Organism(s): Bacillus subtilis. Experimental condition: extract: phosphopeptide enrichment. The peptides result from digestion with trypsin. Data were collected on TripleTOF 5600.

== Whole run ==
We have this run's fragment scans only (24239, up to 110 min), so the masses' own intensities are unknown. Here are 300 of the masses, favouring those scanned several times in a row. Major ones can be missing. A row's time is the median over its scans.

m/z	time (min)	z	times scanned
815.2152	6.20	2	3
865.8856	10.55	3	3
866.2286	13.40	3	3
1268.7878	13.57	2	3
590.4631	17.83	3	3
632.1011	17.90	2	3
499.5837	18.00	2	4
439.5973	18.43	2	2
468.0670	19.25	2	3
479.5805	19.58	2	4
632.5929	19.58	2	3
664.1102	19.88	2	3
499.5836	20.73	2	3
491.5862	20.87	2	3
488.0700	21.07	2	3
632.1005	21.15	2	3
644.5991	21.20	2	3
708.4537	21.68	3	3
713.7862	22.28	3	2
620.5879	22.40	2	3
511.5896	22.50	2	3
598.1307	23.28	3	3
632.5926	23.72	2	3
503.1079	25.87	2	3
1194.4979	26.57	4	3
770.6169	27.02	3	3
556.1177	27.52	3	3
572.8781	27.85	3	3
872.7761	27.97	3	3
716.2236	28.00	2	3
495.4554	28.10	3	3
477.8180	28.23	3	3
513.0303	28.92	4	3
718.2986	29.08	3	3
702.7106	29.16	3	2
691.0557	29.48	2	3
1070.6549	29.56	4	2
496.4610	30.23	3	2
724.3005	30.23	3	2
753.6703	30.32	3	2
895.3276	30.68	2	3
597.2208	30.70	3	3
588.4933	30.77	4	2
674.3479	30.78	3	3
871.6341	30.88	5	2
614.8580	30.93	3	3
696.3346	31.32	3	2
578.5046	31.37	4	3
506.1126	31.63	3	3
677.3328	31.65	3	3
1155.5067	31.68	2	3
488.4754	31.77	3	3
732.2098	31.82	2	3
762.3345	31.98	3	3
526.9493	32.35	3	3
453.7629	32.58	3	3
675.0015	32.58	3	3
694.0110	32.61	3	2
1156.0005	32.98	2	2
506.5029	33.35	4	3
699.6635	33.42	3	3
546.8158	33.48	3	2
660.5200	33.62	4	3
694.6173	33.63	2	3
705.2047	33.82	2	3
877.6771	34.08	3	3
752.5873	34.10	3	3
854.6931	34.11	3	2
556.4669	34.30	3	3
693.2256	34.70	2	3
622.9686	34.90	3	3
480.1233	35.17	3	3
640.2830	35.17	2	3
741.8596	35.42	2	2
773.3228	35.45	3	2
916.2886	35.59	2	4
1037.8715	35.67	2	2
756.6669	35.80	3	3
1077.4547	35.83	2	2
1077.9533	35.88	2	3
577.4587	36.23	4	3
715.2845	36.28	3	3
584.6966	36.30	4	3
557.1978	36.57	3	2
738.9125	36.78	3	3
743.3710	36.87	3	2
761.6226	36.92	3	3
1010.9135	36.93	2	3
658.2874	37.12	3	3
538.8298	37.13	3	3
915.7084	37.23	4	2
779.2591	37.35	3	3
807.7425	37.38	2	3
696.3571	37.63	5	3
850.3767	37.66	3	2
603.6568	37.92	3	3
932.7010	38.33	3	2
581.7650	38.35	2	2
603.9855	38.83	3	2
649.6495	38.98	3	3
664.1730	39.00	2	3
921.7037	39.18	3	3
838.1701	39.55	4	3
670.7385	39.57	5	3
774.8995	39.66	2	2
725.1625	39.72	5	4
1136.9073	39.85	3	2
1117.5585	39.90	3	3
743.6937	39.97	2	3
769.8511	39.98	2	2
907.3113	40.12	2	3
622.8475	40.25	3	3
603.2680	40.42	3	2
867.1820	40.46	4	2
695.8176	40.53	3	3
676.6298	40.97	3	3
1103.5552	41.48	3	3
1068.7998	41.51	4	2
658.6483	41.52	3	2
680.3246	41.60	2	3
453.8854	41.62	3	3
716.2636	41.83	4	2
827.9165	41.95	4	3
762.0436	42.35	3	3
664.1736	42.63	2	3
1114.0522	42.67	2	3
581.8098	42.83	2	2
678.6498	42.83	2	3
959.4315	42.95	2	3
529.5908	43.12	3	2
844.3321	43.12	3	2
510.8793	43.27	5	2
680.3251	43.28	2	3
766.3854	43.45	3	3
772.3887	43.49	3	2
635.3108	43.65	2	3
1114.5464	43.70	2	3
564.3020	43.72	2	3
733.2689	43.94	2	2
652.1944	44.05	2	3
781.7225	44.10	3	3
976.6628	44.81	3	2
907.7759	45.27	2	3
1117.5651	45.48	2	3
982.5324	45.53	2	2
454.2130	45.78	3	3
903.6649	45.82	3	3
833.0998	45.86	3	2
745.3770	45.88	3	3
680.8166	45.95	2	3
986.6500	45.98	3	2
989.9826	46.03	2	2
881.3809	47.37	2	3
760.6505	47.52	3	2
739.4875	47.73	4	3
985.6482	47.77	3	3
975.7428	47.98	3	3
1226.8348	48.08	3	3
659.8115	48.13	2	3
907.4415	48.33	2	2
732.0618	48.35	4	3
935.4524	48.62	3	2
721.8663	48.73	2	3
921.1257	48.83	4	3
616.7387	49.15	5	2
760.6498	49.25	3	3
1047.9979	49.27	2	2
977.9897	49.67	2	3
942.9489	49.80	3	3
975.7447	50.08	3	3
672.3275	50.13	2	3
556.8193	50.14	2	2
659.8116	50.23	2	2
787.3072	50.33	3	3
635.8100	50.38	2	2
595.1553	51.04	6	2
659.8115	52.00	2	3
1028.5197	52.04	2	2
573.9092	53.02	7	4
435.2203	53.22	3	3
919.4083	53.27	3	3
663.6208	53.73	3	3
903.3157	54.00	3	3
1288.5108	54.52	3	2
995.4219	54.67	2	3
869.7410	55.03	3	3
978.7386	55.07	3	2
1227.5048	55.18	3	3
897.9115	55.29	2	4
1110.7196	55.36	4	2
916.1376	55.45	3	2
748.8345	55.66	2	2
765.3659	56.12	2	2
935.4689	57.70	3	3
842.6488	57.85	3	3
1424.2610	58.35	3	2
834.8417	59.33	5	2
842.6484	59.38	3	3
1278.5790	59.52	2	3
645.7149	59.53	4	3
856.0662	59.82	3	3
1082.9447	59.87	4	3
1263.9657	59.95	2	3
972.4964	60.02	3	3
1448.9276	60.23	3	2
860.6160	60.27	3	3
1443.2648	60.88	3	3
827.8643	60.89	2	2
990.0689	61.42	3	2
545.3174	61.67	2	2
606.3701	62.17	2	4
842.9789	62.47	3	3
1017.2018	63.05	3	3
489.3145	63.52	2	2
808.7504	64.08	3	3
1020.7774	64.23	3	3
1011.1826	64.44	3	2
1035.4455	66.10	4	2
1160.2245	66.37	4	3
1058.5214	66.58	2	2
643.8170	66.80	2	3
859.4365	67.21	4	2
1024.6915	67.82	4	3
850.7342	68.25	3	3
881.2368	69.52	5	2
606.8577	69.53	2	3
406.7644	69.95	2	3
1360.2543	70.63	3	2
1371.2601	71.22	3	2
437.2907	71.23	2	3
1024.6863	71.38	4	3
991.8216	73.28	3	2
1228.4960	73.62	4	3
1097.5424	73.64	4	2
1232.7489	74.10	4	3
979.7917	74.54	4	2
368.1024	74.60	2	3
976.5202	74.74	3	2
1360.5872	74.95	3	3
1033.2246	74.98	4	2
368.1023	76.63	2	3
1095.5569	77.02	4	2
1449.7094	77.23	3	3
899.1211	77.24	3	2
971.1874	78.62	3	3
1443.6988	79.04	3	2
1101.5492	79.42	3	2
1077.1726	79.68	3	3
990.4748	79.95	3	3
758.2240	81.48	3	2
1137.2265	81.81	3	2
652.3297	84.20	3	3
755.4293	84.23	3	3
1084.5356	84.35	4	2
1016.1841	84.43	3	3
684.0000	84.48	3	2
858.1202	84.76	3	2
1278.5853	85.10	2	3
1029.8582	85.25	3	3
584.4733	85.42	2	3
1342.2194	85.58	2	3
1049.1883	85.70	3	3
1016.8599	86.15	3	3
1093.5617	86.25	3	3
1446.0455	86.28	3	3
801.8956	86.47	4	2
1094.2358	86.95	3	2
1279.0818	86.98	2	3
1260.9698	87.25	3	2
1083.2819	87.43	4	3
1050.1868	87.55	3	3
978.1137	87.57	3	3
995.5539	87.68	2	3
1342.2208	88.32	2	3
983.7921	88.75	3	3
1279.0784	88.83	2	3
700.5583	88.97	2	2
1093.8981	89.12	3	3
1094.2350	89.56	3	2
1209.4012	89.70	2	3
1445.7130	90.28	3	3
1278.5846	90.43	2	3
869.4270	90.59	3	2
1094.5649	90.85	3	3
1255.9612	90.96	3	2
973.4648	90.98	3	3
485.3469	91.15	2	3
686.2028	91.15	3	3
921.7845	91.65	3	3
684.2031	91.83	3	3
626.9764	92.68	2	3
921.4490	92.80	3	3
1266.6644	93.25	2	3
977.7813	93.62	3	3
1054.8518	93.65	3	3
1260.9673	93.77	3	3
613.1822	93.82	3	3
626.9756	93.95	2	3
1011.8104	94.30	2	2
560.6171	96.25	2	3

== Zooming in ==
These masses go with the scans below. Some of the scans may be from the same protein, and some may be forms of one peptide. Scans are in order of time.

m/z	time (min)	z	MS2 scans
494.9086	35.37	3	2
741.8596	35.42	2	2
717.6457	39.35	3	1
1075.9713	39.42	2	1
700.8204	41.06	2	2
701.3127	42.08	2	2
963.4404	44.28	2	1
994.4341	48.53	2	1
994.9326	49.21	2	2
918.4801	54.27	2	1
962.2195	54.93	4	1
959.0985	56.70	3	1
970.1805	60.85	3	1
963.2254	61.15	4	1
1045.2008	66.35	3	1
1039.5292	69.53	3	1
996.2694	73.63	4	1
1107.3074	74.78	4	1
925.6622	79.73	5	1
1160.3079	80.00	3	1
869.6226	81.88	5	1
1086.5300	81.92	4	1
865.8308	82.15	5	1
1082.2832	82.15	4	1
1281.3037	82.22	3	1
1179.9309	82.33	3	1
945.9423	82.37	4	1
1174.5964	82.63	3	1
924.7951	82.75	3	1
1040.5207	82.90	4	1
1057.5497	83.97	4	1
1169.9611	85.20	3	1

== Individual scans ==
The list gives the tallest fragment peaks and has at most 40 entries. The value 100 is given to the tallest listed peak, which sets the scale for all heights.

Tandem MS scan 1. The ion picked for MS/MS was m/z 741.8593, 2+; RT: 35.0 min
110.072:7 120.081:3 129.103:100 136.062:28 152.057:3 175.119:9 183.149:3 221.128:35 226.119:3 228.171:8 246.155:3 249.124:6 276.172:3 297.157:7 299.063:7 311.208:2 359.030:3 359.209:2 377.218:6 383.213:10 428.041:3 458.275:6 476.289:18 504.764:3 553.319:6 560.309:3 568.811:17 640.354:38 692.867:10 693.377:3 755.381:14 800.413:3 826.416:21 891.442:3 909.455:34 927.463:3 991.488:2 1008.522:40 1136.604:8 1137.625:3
Best match: TFKVT[Phospho]ADSGIHAR
Posterior probability: 0.99
Assigned peaks:
- 110.072: Imm-H
- 120.081: Imm-F
- 175.119: y1
- 221.128: a2
- 228.171: int. KV
- 246.155: y2
- 249.124: b2
- 276.172: int. FK
- 359.209: b3-18
- 377.218: b3
- 383.213: y3
- 458.275: b4-18
- 476.289: b4
- 504.764: y10-98(2+)
- 553.319: y5
- 568.811: y11-98(2+)
- 640.354: y6
- 692.867: p-98(2+)
- 755.381: y7
- 826.416: y8
- 909.455: y9-98
- 1008.522: y10-98
- 1136.604: y11-98

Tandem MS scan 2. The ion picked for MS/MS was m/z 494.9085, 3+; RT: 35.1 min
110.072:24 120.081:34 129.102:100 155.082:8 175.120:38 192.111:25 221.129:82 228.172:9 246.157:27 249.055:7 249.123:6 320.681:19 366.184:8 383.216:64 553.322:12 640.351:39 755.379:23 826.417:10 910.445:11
Same neutral mass as scan 1, at another charge and at about the same time. Shared peaks include that scan's b2, y1, y2, y3, y5, y6, y7 and y8.
Best match: TFKVT[Phospho]ADSGIHAR
Posterior probability: 0.60
Also possible: T[Phospho]FKVTADSGIHAR, 0.35
Assigned peaks, assuming the first:
- 110.072: Imm-H
- 120.081: Imm-F
- 175.120: y1
- 192.111: y3(2+)
- 221.129: a2
- 228.172: int. KV
- 246.157: y2
- 249.123: b2
- 320.681: y6(2+)
- 366.184: y3-17
- 383.216: y3
- 553.322: y5
- 640.351: y6
- 755.379: y7
- 826.417: y8

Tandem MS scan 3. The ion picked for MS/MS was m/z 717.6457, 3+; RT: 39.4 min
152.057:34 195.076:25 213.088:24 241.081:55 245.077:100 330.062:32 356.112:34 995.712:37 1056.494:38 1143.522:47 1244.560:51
Best match: EEDELGYATSTDYDETGKK
Posterior probability: 0.60
Also possible: none of these, 0.40
Assigned peaks:
- 241.081: b2-18
- 245.077: int. ED
- 356.112: b3-18
- 1056.494: y9
- 1143.522: y10
- 1244.560: y11

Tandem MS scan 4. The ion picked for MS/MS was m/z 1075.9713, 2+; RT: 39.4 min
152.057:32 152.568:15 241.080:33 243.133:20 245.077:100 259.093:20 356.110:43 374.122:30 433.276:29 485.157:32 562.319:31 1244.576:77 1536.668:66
Best match: EEDELGYATSTDYDETGKK
Posterior probability: 0.90
Assigned peaks:
- 241.080: b2-18
- 243.133: int. EL
- 245.077: int. ED
- 259.093: b2
- 356.110: b3-18
- 374.122: b3
- 433.276: y4
- 485.157: b4-18
- 562.319: y5
- 1244.576: y11

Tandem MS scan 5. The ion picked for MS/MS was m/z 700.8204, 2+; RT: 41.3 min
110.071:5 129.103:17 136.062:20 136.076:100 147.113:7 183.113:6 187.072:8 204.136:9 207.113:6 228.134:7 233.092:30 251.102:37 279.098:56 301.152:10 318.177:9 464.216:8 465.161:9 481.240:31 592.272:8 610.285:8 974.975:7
Best match: YDADVNLEYNGK
Posterior probability: 0.99
Assigned peaks:
- 129.103: y1-18
- 136.076: Imm-Y
- 147.113: y1
- 187.072: int. DA
- 204.136: y2
- 228.134: int. NL
- 251.102: a2
- 279.098: b2
- 301.152: y3-17
- 318.177: y3
- 464.216: y4-17
- 465.161: b4
- 481.240: y4
- 592.272: y5-18
- 610.285: y5

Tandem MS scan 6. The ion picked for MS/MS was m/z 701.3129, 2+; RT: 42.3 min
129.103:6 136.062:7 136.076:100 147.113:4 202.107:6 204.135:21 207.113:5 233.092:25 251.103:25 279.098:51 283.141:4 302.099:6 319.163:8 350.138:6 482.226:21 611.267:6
Relative to scan 5, the neutral mass is about 0.99 Da heavier. Shared peaks include that scan's b2, y1 and y2. Shifted by that mass: scan 5's y3 to 319.163, y4 to 482.226, y5 to 611.267.
Best match: YDADVNLEYN[Deamidated]GK
Posterior probability: 0.99
Assigned peaks:
- 129.103: y1-18
- 136.076: Imm-Y
- 147.113: y1
- 204.135: y2
- 251.103: a2
- 279.098: b2
- 302.099: int. DAD
- 319.163: y3
- 350.138: b3
- 482.226: y4
- 611.267: y5

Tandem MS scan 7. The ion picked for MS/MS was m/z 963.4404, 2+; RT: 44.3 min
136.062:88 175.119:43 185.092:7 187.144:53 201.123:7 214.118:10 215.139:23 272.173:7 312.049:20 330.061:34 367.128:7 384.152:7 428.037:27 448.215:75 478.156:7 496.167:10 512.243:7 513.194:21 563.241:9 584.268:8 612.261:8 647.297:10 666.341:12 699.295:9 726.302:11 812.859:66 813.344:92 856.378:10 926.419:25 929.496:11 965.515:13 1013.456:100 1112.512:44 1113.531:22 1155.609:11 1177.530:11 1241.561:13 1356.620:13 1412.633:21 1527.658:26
Best match: TISPN[Deamidated]GNEVSLSYDGTDR
Posterior probability: 0.99
Assigned peaks:
- 175.119: y1
- 185.092: int. SP
- 187.144: a2
- 201.123: int. IS
- 215.139: b2
- 384.152: int. PN[Deamidated]GN
- 448.215: y4
- 513.194: int. PN[Deamidated]GNE
- 563.241: y5
- 612.261: int. PN[Deamidated]GNEV
- 726.302: y6
- 812.859: y15(2+)
- 813.344: y7
- 856.378: y16(2+)
- 926.419: y8
- 1013.456: y9
- 1112.512: y10
- 1113.531: b11
- 1241.561: y11
- 1412.633: y13
- 1527.658: y14

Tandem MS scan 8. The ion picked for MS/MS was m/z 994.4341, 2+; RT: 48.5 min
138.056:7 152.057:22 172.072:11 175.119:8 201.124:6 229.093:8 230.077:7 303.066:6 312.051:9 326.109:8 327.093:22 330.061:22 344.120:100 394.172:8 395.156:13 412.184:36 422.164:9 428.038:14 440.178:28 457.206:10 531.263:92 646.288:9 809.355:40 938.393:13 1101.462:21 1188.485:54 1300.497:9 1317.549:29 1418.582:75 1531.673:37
Best match: NGGDILTESYEYDANGNR
Posterior probability: 0.99
Assigned peaks:
- 172.072: b2
- 175.119: y1
- 229.093: b3
- 230.077: int. GGD
- 326.109: b4-18
- 327.093: b4-17
- 344.120: b4
- 440.178: b5-17
- 457.206: b5
- 531.263: y5
- 646.288: y6
- 809.355: y7
- 938.393: y8
- 1101.462: y9
- 1188.485: y10
- 1300.497: y11-17
- 1317.549: y11
- 1418.582: y12
- 1531.673: y13

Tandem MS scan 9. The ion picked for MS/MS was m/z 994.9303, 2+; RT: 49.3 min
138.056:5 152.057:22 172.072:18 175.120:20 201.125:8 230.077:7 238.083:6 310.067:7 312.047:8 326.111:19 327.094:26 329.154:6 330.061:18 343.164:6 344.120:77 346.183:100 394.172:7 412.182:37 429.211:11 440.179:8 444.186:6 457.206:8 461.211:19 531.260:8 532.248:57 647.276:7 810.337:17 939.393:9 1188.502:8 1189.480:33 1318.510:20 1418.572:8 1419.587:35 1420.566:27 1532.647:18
Compared with scan 8, the neutral mass is about 0.99 Da heavier. Shared peaks include that scan's b2, b4, b5 and y1. Moved by the same mass: that scan's y5 to 532.248, y6 to 647.276, y7 to 810.337, y8 to 939.393, y10 to 1189.480.
Best match: NGGDILTESYEYDAN[Deamidated]GNR
Posterior probability: 0.98
Assigned peaks:
- 172.072: b2
- 175.120: y1
- 230.077: int. GGD
- 326.111: b4-18
- 327.094: b4-17
- 329.154: y3-17
- 343.164: int. GGDI
- 344.120: b4
- 346.183: y3
- 429.211: a5
- 440.179: b5-17
- 444.186: y4-17
- 457.206: b5
- 461.211: y4
- 532.248: y5
- 647.276: y6
- 810.337: y7
- 939.393: y8
- 1189.480: y10
- 1318.510: y11
- 1532.647: y13

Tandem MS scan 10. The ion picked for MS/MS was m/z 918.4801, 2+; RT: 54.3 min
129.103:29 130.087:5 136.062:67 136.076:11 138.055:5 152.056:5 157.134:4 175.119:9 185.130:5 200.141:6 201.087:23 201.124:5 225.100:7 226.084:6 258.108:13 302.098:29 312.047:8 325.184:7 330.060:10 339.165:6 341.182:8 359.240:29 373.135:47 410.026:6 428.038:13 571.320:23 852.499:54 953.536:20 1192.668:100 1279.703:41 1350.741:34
Best match: DGEAIASPAATPALPDIAR
Posterior probability: 0.99
Assigned peaks:
- 157.134: int. AI-28
- 175.119: y1
- 185.130: int. AI
- 201.087: int. EA
- 258.108: int. GEA
- 302.098: b3
- 341.182: int. PAAT
- 359.240: y3
- 373.135: b4
- 571.320: y5
- 852.499: y8
- 953.536: y9
- 1192.668: y12
- 1279.703: y13
- 1350.741: y14

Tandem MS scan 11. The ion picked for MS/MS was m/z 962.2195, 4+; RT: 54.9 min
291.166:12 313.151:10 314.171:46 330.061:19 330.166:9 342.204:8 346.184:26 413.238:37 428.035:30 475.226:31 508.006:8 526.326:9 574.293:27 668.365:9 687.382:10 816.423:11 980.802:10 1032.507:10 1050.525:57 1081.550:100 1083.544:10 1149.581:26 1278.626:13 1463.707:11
Best match: ALEVLSQSTSAGTDHGYSSATQTVELEPNTTYTLSGK as its M+2 isotope
Posterior probability: 0.60
Also possible: none of these, 0.40
Assigned peaks:
- 291.166: y3
- 313.151: int. PNT
- 314.171: b3
- 330.166: int. TVE
- 342.204: int. LEV
- 413.238: b4
- 526.326: b5
- 668.365: y6
- 1081.550: y10

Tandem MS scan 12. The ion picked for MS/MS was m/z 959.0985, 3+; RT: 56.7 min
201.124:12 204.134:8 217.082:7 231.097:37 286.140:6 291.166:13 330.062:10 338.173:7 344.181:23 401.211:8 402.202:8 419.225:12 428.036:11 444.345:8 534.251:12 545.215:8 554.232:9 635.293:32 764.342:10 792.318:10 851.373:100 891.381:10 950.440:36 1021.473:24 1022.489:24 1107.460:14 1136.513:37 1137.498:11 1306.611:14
Best match: M[Oxidation]KDTEGNVTDIAYDGLDAVSETDQSGK
Posterior probability: 0.99
Assigned peaks:
- 201.124: int. VT
- 204.134: y2
- 217.082: int. DT
- 231.097: int. TE
- 286.140: int. DGL
- 291.166: y3
- 401.211: y4-18
- 402.202: y4-17
- 419.225: y4
- 534.251: y5
- 554.232: b10(2+)
- 635.293: y6
- 764.342: y7
- 792.318: b7
- 851.373: y8
- 891.381: b8
- 950.440: y9
- 1021.473: y10
- 1107.460: b10
- 1136.513: y11
- 1306.611: y13

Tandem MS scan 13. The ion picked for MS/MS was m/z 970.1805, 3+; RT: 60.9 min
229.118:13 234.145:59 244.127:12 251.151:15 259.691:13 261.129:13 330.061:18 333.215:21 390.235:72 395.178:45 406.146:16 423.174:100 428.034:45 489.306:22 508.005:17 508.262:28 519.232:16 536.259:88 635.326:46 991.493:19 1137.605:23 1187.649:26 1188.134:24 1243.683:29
Best match: NGGGHIVSISSLGSIRYLENYTTVGVSK
Posterior probability: 0.90
Assigned peaks:
- 234.145: y2
- 251.151: int. HI
- 333.215: y3
- 390.235: y4
- 395.178: a5
- 406.146: b5-17
- 423.174: b5
- 489.306: y5
- 508.262: a6
- 519.232: b6-17
- 536.259: b6
- 635.326: b7
- 991.493: b11-18
- 1137.605: y21(2+)
- 1243.683: y23(2+)

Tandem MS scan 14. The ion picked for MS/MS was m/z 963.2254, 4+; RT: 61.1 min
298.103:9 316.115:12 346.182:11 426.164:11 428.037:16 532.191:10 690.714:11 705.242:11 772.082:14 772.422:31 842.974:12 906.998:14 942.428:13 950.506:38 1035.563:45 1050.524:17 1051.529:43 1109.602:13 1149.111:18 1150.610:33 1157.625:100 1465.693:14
Best match: FDSEDEAVDIANETPFGLSGAVHTSNLERGVAFAKR
Posterior probability: 0.60
Also possible: none of these, 0.40
Assigned peaks:
- 298.103: int. DEA-18
- 316.115: int. DEA
- 690.714: y20(3+)
- 705.242: b6-18
- 772.082: y22(3+)
- 772.422: y22(3+) iso1
- 842.974: y15(2+)
- 906.998: y17(2+)
- 950.506: y18(2+)
- 1035.563: y20(2+)
- 1149.111: y22-17(2+)
- 1157.625: y22(2+)

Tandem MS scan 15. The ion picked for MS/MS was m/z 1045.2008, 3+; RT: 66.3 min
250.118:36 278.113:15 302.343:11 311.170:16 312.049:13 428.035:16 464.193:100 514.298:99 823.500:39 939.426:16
Best match: NYWIGVSAIFDQGEGAM[Oxidation]SAPAKPVIPNVGK as its M+1 isotope
Posterior probability: 0.60
Also possible: none of these, 0.40
Assigned peaks:
- 250.118: a2
- 278.113: b2
- 311.170: int. PNV
- 464.193: b3
- 514.298: y5
- 823.500: y8

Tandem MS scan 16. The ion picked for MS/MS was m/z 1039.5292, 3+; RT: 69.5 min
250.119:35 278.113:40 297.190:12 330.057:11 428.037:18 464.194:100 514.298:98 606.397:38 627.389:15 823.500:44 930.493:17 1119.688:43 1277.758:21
Best match: NYWIGVSAIFDQGEGAMSAPAKPVIPNVGK
Posterior probability: 0.60
Also possible: none of these, 0.40
Assigned peaks:
- 250.119: a2
- 278.113: b2
- 297.190: int. PAK
- 464.194: b3
- 514.298: y5
- 606.397: int. PAKPVI
- 627.389: y6
- 823.500: y8
- 1119.688: y11
- 1277.758: y13

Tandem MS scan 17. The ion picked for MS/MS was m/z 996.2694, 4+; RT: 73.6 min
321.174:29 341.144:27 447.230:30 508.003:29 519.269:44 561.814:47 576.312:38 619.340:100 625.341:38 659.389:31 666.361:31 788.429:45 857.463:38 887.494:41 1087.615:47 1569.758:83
Best match: DMAKRIAHNIVSNNVLDYLELSEEHSLVEIVANSR as its M+3 isotope
Posterior probability: 0.55
Also possible: none of these, 0.45
Assigned peaks:
- 447.230: y4
- 519.269: b9(2+)
- 625.341: b11(2+)
- 659.389: y6
- 788.429: y7
- 887.494: y8
- 1087.615: y10
- 1569.758: y14

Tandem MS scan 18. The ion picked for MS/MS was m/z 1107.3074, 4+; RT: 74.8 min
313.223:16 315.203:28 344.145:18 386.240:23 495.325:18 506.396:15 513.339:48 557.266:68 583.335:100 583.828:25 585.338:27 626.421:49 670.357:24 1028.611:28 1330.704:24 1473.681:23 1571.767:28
Best match: KALSILTVSDHVLTGEETTAEERQTTFHDMIEVALHSVSQ as its M+3 isotope
Posterior probability: 0.45
Also possible: KALSILTVSDHVLTGEETTAEERQ[Deamidated]TTFHDMIEVALHSVSQ as its M+2 isotope, 0.15; none of these, 0.40
Assigned peaks, assuming the first:
- 313.223: b3
- 495.325: b5-18
- 513.339: b5
- 557.266: y5
- 583.335: b11(2+)
- 626.421: b6
- 670.357: y6
- 1028.611: b10

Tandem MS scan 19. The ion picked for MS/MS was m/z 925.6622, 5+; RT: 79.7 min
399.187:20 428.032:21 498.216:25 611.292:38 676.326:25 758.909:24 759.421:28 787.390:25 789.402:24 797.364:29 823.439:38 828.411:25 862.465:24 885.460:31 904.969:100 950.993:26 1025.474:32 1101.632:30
Best match: VC[Carbamidomethyl]THIADLDFNKIQIYVGNYDFWYESSQLALKLSQEANK as its M+3 isotope
Posterior probability: 0.75
Also possible: VC[Carbamidomethyl]THIADLDFNKIQIYVGN[Deamidated]YDFWYESSQLALKLSQEANK as its M+2 isotope, 0.10; none of these, 0.15
Assigned peaks, assuming the first:
- 399.187: b7(2+)
- 498.216: b4
- 611.292: b5
- 676.326: y6
- 758.909: y14(2+)
- 789.402: y7
- 797.364: b7
- 823.439: y15(2+)
- 828.411: b14(2+)
- 904.969: y16(2+)
- 1025.474: b9
- 1101.632: y10

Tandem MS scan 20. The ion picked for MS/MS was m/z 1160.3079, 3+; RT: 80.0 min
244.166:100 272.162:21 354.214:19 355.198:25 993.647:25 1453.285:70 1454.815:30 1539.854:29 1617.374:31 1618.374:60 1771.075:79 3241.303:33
Best match: TLGLIYSQRVLLALIDTGLTREEAYDTVQPK as its M+2 isotope
Posterior probability: 0.60
Also possible: none of these, 0.40
Assigned peaks:
- 244.166: y2
- 272.162: b3
- 354.214: y3-18
- 355.198: y3-17
- 1453.285: b26(2+)
- 1617.374: b29(2+)

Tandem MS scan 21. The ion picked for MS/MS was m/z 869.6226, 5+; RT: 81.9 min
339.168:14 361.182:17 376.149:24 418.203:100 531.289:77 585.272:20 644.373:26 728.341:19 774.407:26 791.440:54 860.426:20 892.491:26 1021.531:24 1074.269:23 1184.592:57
Best match: M[Oxidation]QEVSHEEIVDRFHLLYQLEN[Deamidated]GSWTVYETFLLGRGE as its M+2 isotope
Posterior probability: 0.75
Also possible: M[Oxidation]QEVSHEEIVDRFHLLYQLENGSWTVYETFLLGRGE as its M+3 isotope, 0.10; none of these, 0.15
Assigned peaks, assuming the first:
- 361.182: y3
- 418.203: y4
- 531.289: y5
- 585.272: b14(3+)
- 644.373: y6
- 774.407: y7-17
- 791.440: y7
- 892.491: y8
- 1021.531: y9
- 1184.592: y10

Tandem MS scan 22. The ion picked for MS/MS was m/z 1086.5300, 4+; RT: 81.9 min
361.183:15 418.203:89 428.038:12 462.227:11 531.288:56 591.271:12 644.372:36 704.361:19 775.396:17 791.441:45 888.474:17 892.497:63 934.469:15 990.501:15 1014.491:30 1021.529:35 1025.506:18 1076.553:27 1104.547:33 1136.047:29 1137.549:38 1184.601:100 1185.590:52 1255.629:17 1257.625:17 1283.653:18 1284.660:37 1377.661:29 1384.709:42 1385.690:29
Best match: M[Oxidation]QEVSHEEIVDRFHLLYQLENGSWTVYETFLLGRGE as its M+2 isotope
Posterior probability: 0.55
Also possible: M[Oxidation]QEVSHEEIVDRFHLLYQLEN[Deamidated]GSWTVYETFLLGRGE as its M+1 isotope, 0.35
Assigned peaks, assuming the first:
- 361.183: y3
- 418.203: y4
- 531.288: y5
- 644.372: y6
- 791.441: y7
- 1021.529: y9
- 1136.047: b18(2+)
- 1184.601: y10
- 1283.653: y11
- 1284.660: y11 iso1
- 1384.709: y12

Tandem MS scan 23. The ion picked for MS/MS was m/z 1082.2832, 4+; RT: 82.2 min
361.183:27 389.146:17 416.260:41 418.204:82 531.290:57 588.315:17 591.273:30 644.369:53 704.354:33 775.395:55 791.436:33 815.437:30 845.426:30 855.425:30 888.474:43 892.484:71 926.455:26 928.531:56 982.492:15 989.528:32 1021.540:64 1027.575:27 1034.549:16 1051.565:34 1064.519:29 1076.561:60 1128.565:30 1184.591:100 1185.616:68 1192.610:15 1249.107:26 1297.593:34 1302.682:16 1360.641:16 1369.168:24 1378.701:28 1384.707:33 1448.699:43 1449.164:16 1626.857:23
Best match: MQEVSHEEIVDRFHLLYQLENGSWTVYETFLLGRGE as its M+1 isotope
Posterior probability: 0.70
Also possible: MQEVSHEEIVDRFHLLYQLEN[Deamidated]GSWTVYETFLLGRGE, 0.20
Assigned peaks, assuming the first:
- 361.183: y3
- 389.146: b3
- 418.204: y4
- 531.290: y5
- 644.369: y6
- 791.436: y7
- 892.484: y8
- 982.492: b16(2+)
- 1021.540: y9
- 1184.591: y10
- 1249.107: b20(2+)
- 1297.593: b11
- 1369.168: b23-18(2+)
- 1384.707: y12

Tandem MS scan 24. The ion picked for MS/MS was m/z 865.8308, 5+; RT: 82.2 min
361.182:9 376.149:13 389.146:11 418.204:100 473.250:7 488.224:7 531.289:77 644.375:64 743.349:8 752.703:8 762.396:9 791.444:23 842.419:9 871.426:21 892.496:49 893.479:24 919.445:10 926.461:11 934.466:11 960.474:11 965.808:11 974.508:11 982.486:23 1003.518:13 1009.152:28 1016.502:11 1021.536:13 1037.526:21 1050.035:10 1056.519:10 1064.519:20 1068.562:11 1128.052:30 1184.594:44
Best match: MQEVSHEEIVDRFHLLYQLENGSWTVYETFLLGRGE
Posterior probability: 0.90
Assigned peaks:
- 361.182: y3
- 389.146: b3
- 418.204: y4
- 488.224: b4
- 531.289: y5
- 644.375: y6
- 791.444: y7
- 892.496: y8
- 982.486: b16(2+)
- 1003.518: y9-18
- 1021.536: y9
- 1128.052: b18(2+)
- 1184.594: y10

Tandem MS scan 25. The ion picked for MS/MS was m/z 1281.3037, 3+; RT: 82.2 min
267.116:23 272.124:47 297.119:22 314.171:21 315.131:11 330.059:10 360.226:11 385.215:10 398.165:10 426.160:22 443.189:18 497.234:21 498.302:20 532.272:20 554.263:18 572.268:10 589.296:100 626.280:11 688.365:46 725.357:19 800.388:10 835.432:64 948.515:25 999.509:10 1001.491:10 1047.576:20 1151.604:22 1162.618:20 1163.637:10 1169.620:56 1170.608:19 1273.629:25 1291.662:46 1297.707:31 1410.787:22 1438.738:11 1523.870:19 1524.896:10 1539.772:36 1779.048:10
Best match: AAELEGEFAELN[Deamidated]GWEAESEAAILLKGLGISEDLHTK
Posterior probability: 0.85
Also possible: none of these, 0.15
Assigned peaks:
- 272.124: b3
- 314.171: int. AEL
- 385.215: b4
- 498.302: y4
- 725.357: y6-17
- 999.509: y9
- 1151.604: y11-18
- 1162.618: y22(2+)
- 1169.620: y11
- 1297.707: y12
- 1410.787: y13
- 1523.870: y14
- 1779.048: y17

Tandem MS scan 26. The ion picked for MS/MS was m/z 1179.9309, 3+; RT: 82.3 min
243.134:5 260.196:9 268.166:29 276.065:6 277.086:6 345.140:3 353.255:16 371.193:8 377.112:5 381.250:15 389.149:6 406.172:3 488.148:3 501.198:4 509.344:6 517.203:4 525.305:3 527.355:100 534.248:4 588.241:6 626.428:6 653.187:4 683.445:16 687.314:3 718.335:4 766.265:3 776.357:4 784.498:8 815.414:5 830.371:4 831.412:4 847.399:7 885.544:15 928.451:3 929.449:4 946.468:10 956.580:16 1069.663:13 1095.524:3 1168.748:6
Best match: LEQYGGQAVSSIEELM[Oxidation]ETC[Carbamidomethyl]DIVIATTGVPGLIK
Posterior probability: 0.90
Assigned peaks:
- 243.134: b2
- 260.196: y2
- 268.166: int. PGL
- 276.065: int. C[Carbamidomethyl]D
- 277.086: int. M[Oxidation]E
- 371.193: b3
- 377.112: int. TC[Carbamidomethyl]D
- 381.250: int. PGLI
- 389.149: int. C[Carbamidomethyl]DI
- 406.172: int. QYGG
- 527.355: y5
- 626.428: y6
- 683.445: y7
- 776.357: b7
- 784.498: y8
- 830.371: b8-17
- 847.399: b8
- 885.544: y9
- 928.451: b9-18
- 929.449: b9-17
- 946.468: b9
- 956.580: y10
- 1069.663: y11

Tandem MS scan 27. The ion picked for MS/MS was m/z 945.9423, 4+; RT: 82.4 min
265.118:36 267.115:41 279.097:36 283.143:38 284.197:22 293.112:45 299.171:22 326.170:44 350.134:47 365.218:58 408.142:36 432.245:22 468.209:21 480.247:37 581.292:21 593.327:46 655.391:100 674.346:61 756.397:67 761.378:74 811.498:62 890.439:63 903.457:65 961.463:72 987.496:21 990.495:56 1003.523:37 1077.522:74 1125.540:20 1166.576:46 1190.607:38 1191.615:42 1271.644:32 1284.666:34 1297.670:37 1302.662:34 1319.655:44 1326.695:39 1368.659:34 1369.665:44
Best match: AYDEYEFAVVYHSIHNFC[Carbamidomethyl]TIELSSFYLDFAK as its M+2 isotope
Posterior probability: 0.80
Also possible: AYDEYEFAVVYHSIHN[Deamidated]FC[Carbamidomethyl]TIELSSFYLDFAK as its M+1 isotope, 0.10
Assigned peaks, assuming the first:
- 350.134: b3
- 365.218: y3
- 408.142: int. YDE
- 480.247: y4
- 593.327: y5
- 756.397: y6
- 903.457: y7
- 990.495: y8
- 1077.522: y9
- 1190.607: y10
- 1191.615: y10 iso1
- 1319.655: y11

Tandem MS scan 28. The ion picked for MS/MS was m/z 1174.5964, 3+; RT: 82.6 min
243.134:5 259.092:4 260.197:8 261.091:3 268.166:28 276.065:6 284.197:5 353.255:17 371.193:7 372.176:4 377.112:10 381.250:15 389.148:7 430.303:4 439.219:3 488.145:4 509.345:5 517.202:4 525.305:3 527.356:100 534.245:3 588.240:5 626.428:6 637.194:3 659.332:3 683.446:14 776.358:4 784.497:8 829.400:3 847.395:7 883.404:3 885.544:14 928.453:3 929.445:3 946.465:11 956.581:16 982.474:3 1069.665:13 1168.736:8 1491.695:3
Against scan 26, the neutral mass is about 16.00 Da lighter. Shared peaks include that scan's y2, y5, y6, y7, y8, y9, y10 and y11.
Best match: LEQYGGQAVSSIEELMETC[Carbamidomethyl]DIVIATTGVPGLIK
Posterior probability: 0.99
Assigned peaks:
- 243.134: b2
- 259.092: int. EE
- 260.197: y2
- 261.091: int. ME
- 268.166: int. PGL
- 276.065: int. C[Carbamidomethyl]D
- 284.197: int. VIA
- 371.193: b3
- 372.176: int. IEE
- 377.112: int. TC[Carbamidomethyl]D
- 381.250: int. PGLI
- 389.148: int. C[Carbamidomethyl]DI
- 430.303: y4
- 527.356: y5
- 626.428: y6
- 683.446: y7
- 776.358: b7
- 784.497: y8
- 847.395: b8
- 885.544: y9
- 928.453: b9-18
- 929.445: b9-17
- 946.465: b9
- 956.581: y10
- 1069.665: y11
- 1168.736: y12
- 1491.695: b14

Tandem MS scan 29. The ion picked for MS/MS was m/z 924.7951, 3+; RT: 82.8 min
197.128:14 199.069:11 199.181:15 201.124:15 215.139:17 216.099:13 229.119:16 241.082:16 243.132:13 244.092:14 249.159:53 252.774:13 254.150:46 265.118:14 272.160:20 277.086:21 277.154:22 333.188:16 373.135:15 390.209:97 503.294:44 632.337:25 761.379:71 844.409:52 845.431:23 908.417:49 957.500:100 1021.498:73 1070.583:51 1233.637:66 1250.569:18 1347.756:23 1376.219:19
Best match: AVTYIEENEEAIIYLIM[Oxidation]EELGGTR
Posterior probability: 0.45
Also possible: AVTYIEENEEAIIYLIM[Oxidation]EEIGGTR, 0.45
Assigned peaks, assuming the first:
- 201.124: int. VT
- 215.139: int. IE-28
- 216.099: int. GGT
- 243.132: int. IE
- 244.092: int. EN
- 249.159: int. YI-28
- 254.150: b3-18
- 265.118: int. TY
- 272.160: b3
- 277.086: int. M[Oxidation]E
- 277.154: int. YI
- 333.188: y3
- 373.135: int. EEN
- 390.209: y4
- 503.294: y5
- 632.337: y6
- 761.379: y7
- 908.417: y8
- 957.500: y9-64
- 1021.498: y9
- 1070.583: y10-64

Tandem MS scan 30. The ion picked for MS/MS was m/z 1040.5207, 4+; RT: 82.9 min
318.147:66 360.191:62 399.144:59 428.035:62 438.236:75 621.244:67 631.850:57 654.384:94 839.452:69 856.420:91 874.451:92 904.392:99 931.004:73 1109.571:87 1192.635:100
Best match: VPENPKHVVYVWIDALFNYLTALGYDTENDELYQK as its M+2 isotope
Posterior probability: 0.50
Also possible: VPENPKHVVYVWIDALFN[Deamidated]YLTALGYDTENDELYQK as its M+1 isotope, 0.05; none of these, 0.45
Assigned peaks, assuming the first:
- 438.236: y3
- 631.850: b11(2+)
- 874.451: b15(2+)
- 931.004: b16(2+)

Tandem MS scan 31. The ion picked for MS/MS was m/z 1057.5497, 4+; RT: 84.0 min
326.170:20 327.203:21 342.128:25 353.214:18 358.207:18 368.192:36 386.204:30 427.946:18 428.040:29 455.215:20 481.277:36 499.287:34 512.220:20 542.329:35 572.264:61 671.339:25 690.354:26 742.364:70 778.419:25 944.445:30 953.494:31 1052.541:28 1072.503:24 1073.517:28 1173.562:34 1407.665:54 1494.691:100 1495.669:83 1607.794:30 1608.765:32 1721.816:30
Best match: TAGGVLPDELFEVNLVMIMTFLLLISSFTC[Carbamidomethyl]GIAVHEMR as its M+3 isotope
Posterior probability: 0.85
Also possible: none of these, 0.15
Assigned peaks:
- 326.170: int. LPD
- 327.203: int. VNL
- 358.207: a5
- 368.192: b5-18
- 386.204: b5
- 455.215: int. LPDE
- 481.277: b6-18
- 499.287: b6
- 572.264: y4
- 671.339: y5
- 742.364: y6
- 953.494: b10
- 1052.541: p-17(4+)
- 1072.503: y9
- 1173.562: y10
- 1407.665: y12
- 1494.691: y13
- 1607.794: y14

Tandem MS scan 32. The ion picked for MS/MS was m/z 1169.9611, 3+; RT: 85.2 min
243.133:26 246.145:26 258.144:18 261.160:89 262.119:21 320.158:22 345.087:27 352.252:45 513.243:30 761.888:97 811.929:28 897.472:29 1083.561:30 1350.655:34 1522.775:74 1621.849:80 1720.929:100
Best match: IFISSLYWHFLDVVWIFIFTGVYLMGLGGL as its M+1 isotope
Posterior probability: 0.60
Also possible: none of these, 0.40
Assigned peaks:
- 246.145: y3
- 258.144: int. TGV
- 261.160: b2
- 320.158: int. GVY
- 513.243: int. HFLD
- 761.888: b12(2+)
- 1522.775: b12
- 1621.849: b13
- 1720.929: b14

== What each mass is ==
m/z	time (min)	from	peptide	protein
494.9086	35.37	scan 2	TFKVT[Phospho]ADSGIHAR (site uncertain)	ptsH
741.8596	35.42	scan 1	TFKVT[Phospho]ADSGIHAR	ptsH
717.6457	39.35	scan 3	EEDELGYATSTDYDETGKK (uncertain)	wapA, if the peptide is right
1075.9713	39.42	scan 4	EEDELGYATSTDYDETGKK	wapA
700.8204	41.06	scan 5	YDADVNLEYNGK	ptsH
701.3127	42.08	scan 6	YDADVNLEYN[Deamidated]GK	ptsH
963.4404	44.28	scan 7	TISPN[Deamidated]GNEVSLSYDGTDR	wapA
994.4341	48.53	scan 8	NGGDILTESYEYDANGNR	wapA
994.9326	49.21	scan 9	NGGDILTESYEYDAN[Deamidated]GNR	wapA
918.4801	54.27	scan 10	DGEAIASPAATPALPDIAR	wapA
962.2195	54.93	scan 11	ALEVLSQSTSAGTDHGYSSATQTVELEPNTTYTLSGK as its M+2 isotope (uncertain)	wapA, if the peptide is right
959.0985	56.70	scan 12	M[Oxidation]KDTEGNVTDIAYDGLDAVSETDQSGK	wapA
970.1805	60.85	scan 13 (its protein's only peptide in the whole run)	NGGGHIVSISSLGSIRYLENYTTVGVSK	fabL (rests on one peptide)
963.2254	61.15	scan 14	FDSEDEAVDIANETPFGLSGAVHTSNLERGVAFAKR (uncertain)	yfmT, if the peptide is right
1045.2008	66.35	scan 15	NYWIGVSAIFDQGEGAM[Oxidation]SAPAKPVIPNVGK as its M+1 isotope (uncertain)	wapA, if the peptide is right
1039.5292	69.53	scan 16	NYWIGVSAIFDQGEGAMSAPAKPVIPNVGK (uncertain)	wapA, if the peptide is right
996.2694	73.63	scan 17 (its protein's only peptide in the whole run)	DMAKRIAHNIVSNNVLDYLELSEEHSLVEIVANSR as its M+3 isotope (uncertain)	ktrC, if the peptide is right (rests on one peptide)
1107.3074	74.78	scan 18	KALSILTVSDHVLTGEETTAEERQTTFHDMIEVALHSVSQ as its M+3 isotope (only a guess)	deoD, if the peptide is right
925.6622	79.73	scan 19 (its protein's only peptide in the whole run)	VC[Carbamidomethyl]THIADLDFNKIQIYVGNYDFWYESSQLALKLSQEANK as its M+3 isotope (uncertain)	ykpA (rests on one peptide)
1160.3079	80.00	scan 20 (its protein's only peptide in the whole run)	TLGLIYSQRVLLALIDTGLTREEAYDTVQPK as its M+2 isotope (uncertain)	purB, if the peptide is right (rests on one peptide)
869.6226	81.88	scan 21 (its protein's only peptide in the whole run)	M[Oxidation]QEVSHEEIVDRFHLLYQLEN[Deamidated]GSWTVYETFLLGRGE as its M+2 isotope (uncertain)	yjcG, if the peptide is right (rests on one peptide)
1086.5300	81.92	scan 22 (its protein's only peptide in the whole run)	M[Oxidation]QEVSHEEIVDRFHLLYQLENGSWTVYETFLLGRGE as its M+2 isotope (uncertain)	yjcG (rests on one peptide)
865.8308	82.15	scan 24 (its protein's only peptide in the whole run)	MQEVSHEEIVDRFHLLYQLENGSWTVYETFLLGRGE	yjcG (rests on one peptide)
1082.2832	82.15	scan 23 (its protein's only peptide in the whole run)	MQEVSHEEIVDRFHLLYQLENGSWTVYETFLLGRGE as its M+1 isotope (uncertain)	yjcG (rests on one peptide)
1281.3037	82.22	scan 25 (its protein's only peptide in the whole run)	AAELEGEFAELN[Deamidated]GWEAESEAAILLKGLGISEDLHTK	ykpA (rests on one peptide)
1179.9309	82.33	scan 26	LEQYGGQAVSSIEELM[Oxidation]ETC[Carbamidomethyl]DIVIATTGVPGLIK	mleA
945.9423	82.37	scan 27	AYDEYEFAVVYHSIHNFC[Carbamidomethyl]TIELSSFYLDFAK as its M+2 isotope (uncertain)	ileS
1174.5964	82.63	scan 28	LEQYGGQAVSSIEELMETC[Carbamidomethyl]DIVIATTGVPGLIK	mleA
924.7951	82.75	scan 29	AVTYIEENEEAIIYLIM[Oxidation]EELGGTR (I or L uncertain)	yfmT
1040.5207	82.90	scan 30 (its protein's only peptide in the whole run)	VPENPKHVVYVWIDALFNYLTALGYDTENDELYQK as its M+2 isotope (only a guess)	metG, if the peptide is right (rests on one peptide)
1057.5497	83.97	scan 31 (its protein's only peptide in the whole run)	TAGGVLPDELFEVNLVMIMTFLLLISSFTC[Carbamidomethyl]GIAVHEMR as its M+3 isotope	qoxC (rests on one peptide)
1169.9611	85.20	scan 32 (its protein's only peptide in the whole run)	IFISSLYWHFLDVVWIFIFTGVYLMGLGGL as its M+1 isotope (uncertain)	qoxC, if the peptide is right (rests on one peptide)

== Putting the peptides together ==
- Scans 1, 2, 5 and 6: 2 peptides of Phosphocarrier protein HPr (ptsH, P08877). These scans cover residues 5-17 and 29-40 of its 88 residues.
- Scans 4, 7, 8, 9, 10 and 12: 5 peptides of tRNA nuclease WapA (wapA, Q07833). These scans cover residues 734-752, 1239-1265, 1624-1642, 1731-1748 and 1887-1904 of its 2334 residues. Scans 3, 11, 15 and 16 may belong here too.
- Scans 19 and 25: 2 peptides of Uncharacterized ABC transporter ATP-binding protein YkpA (ykpA, O31716). These scans cover residues 116-151 and 218-256 of its 540 residues.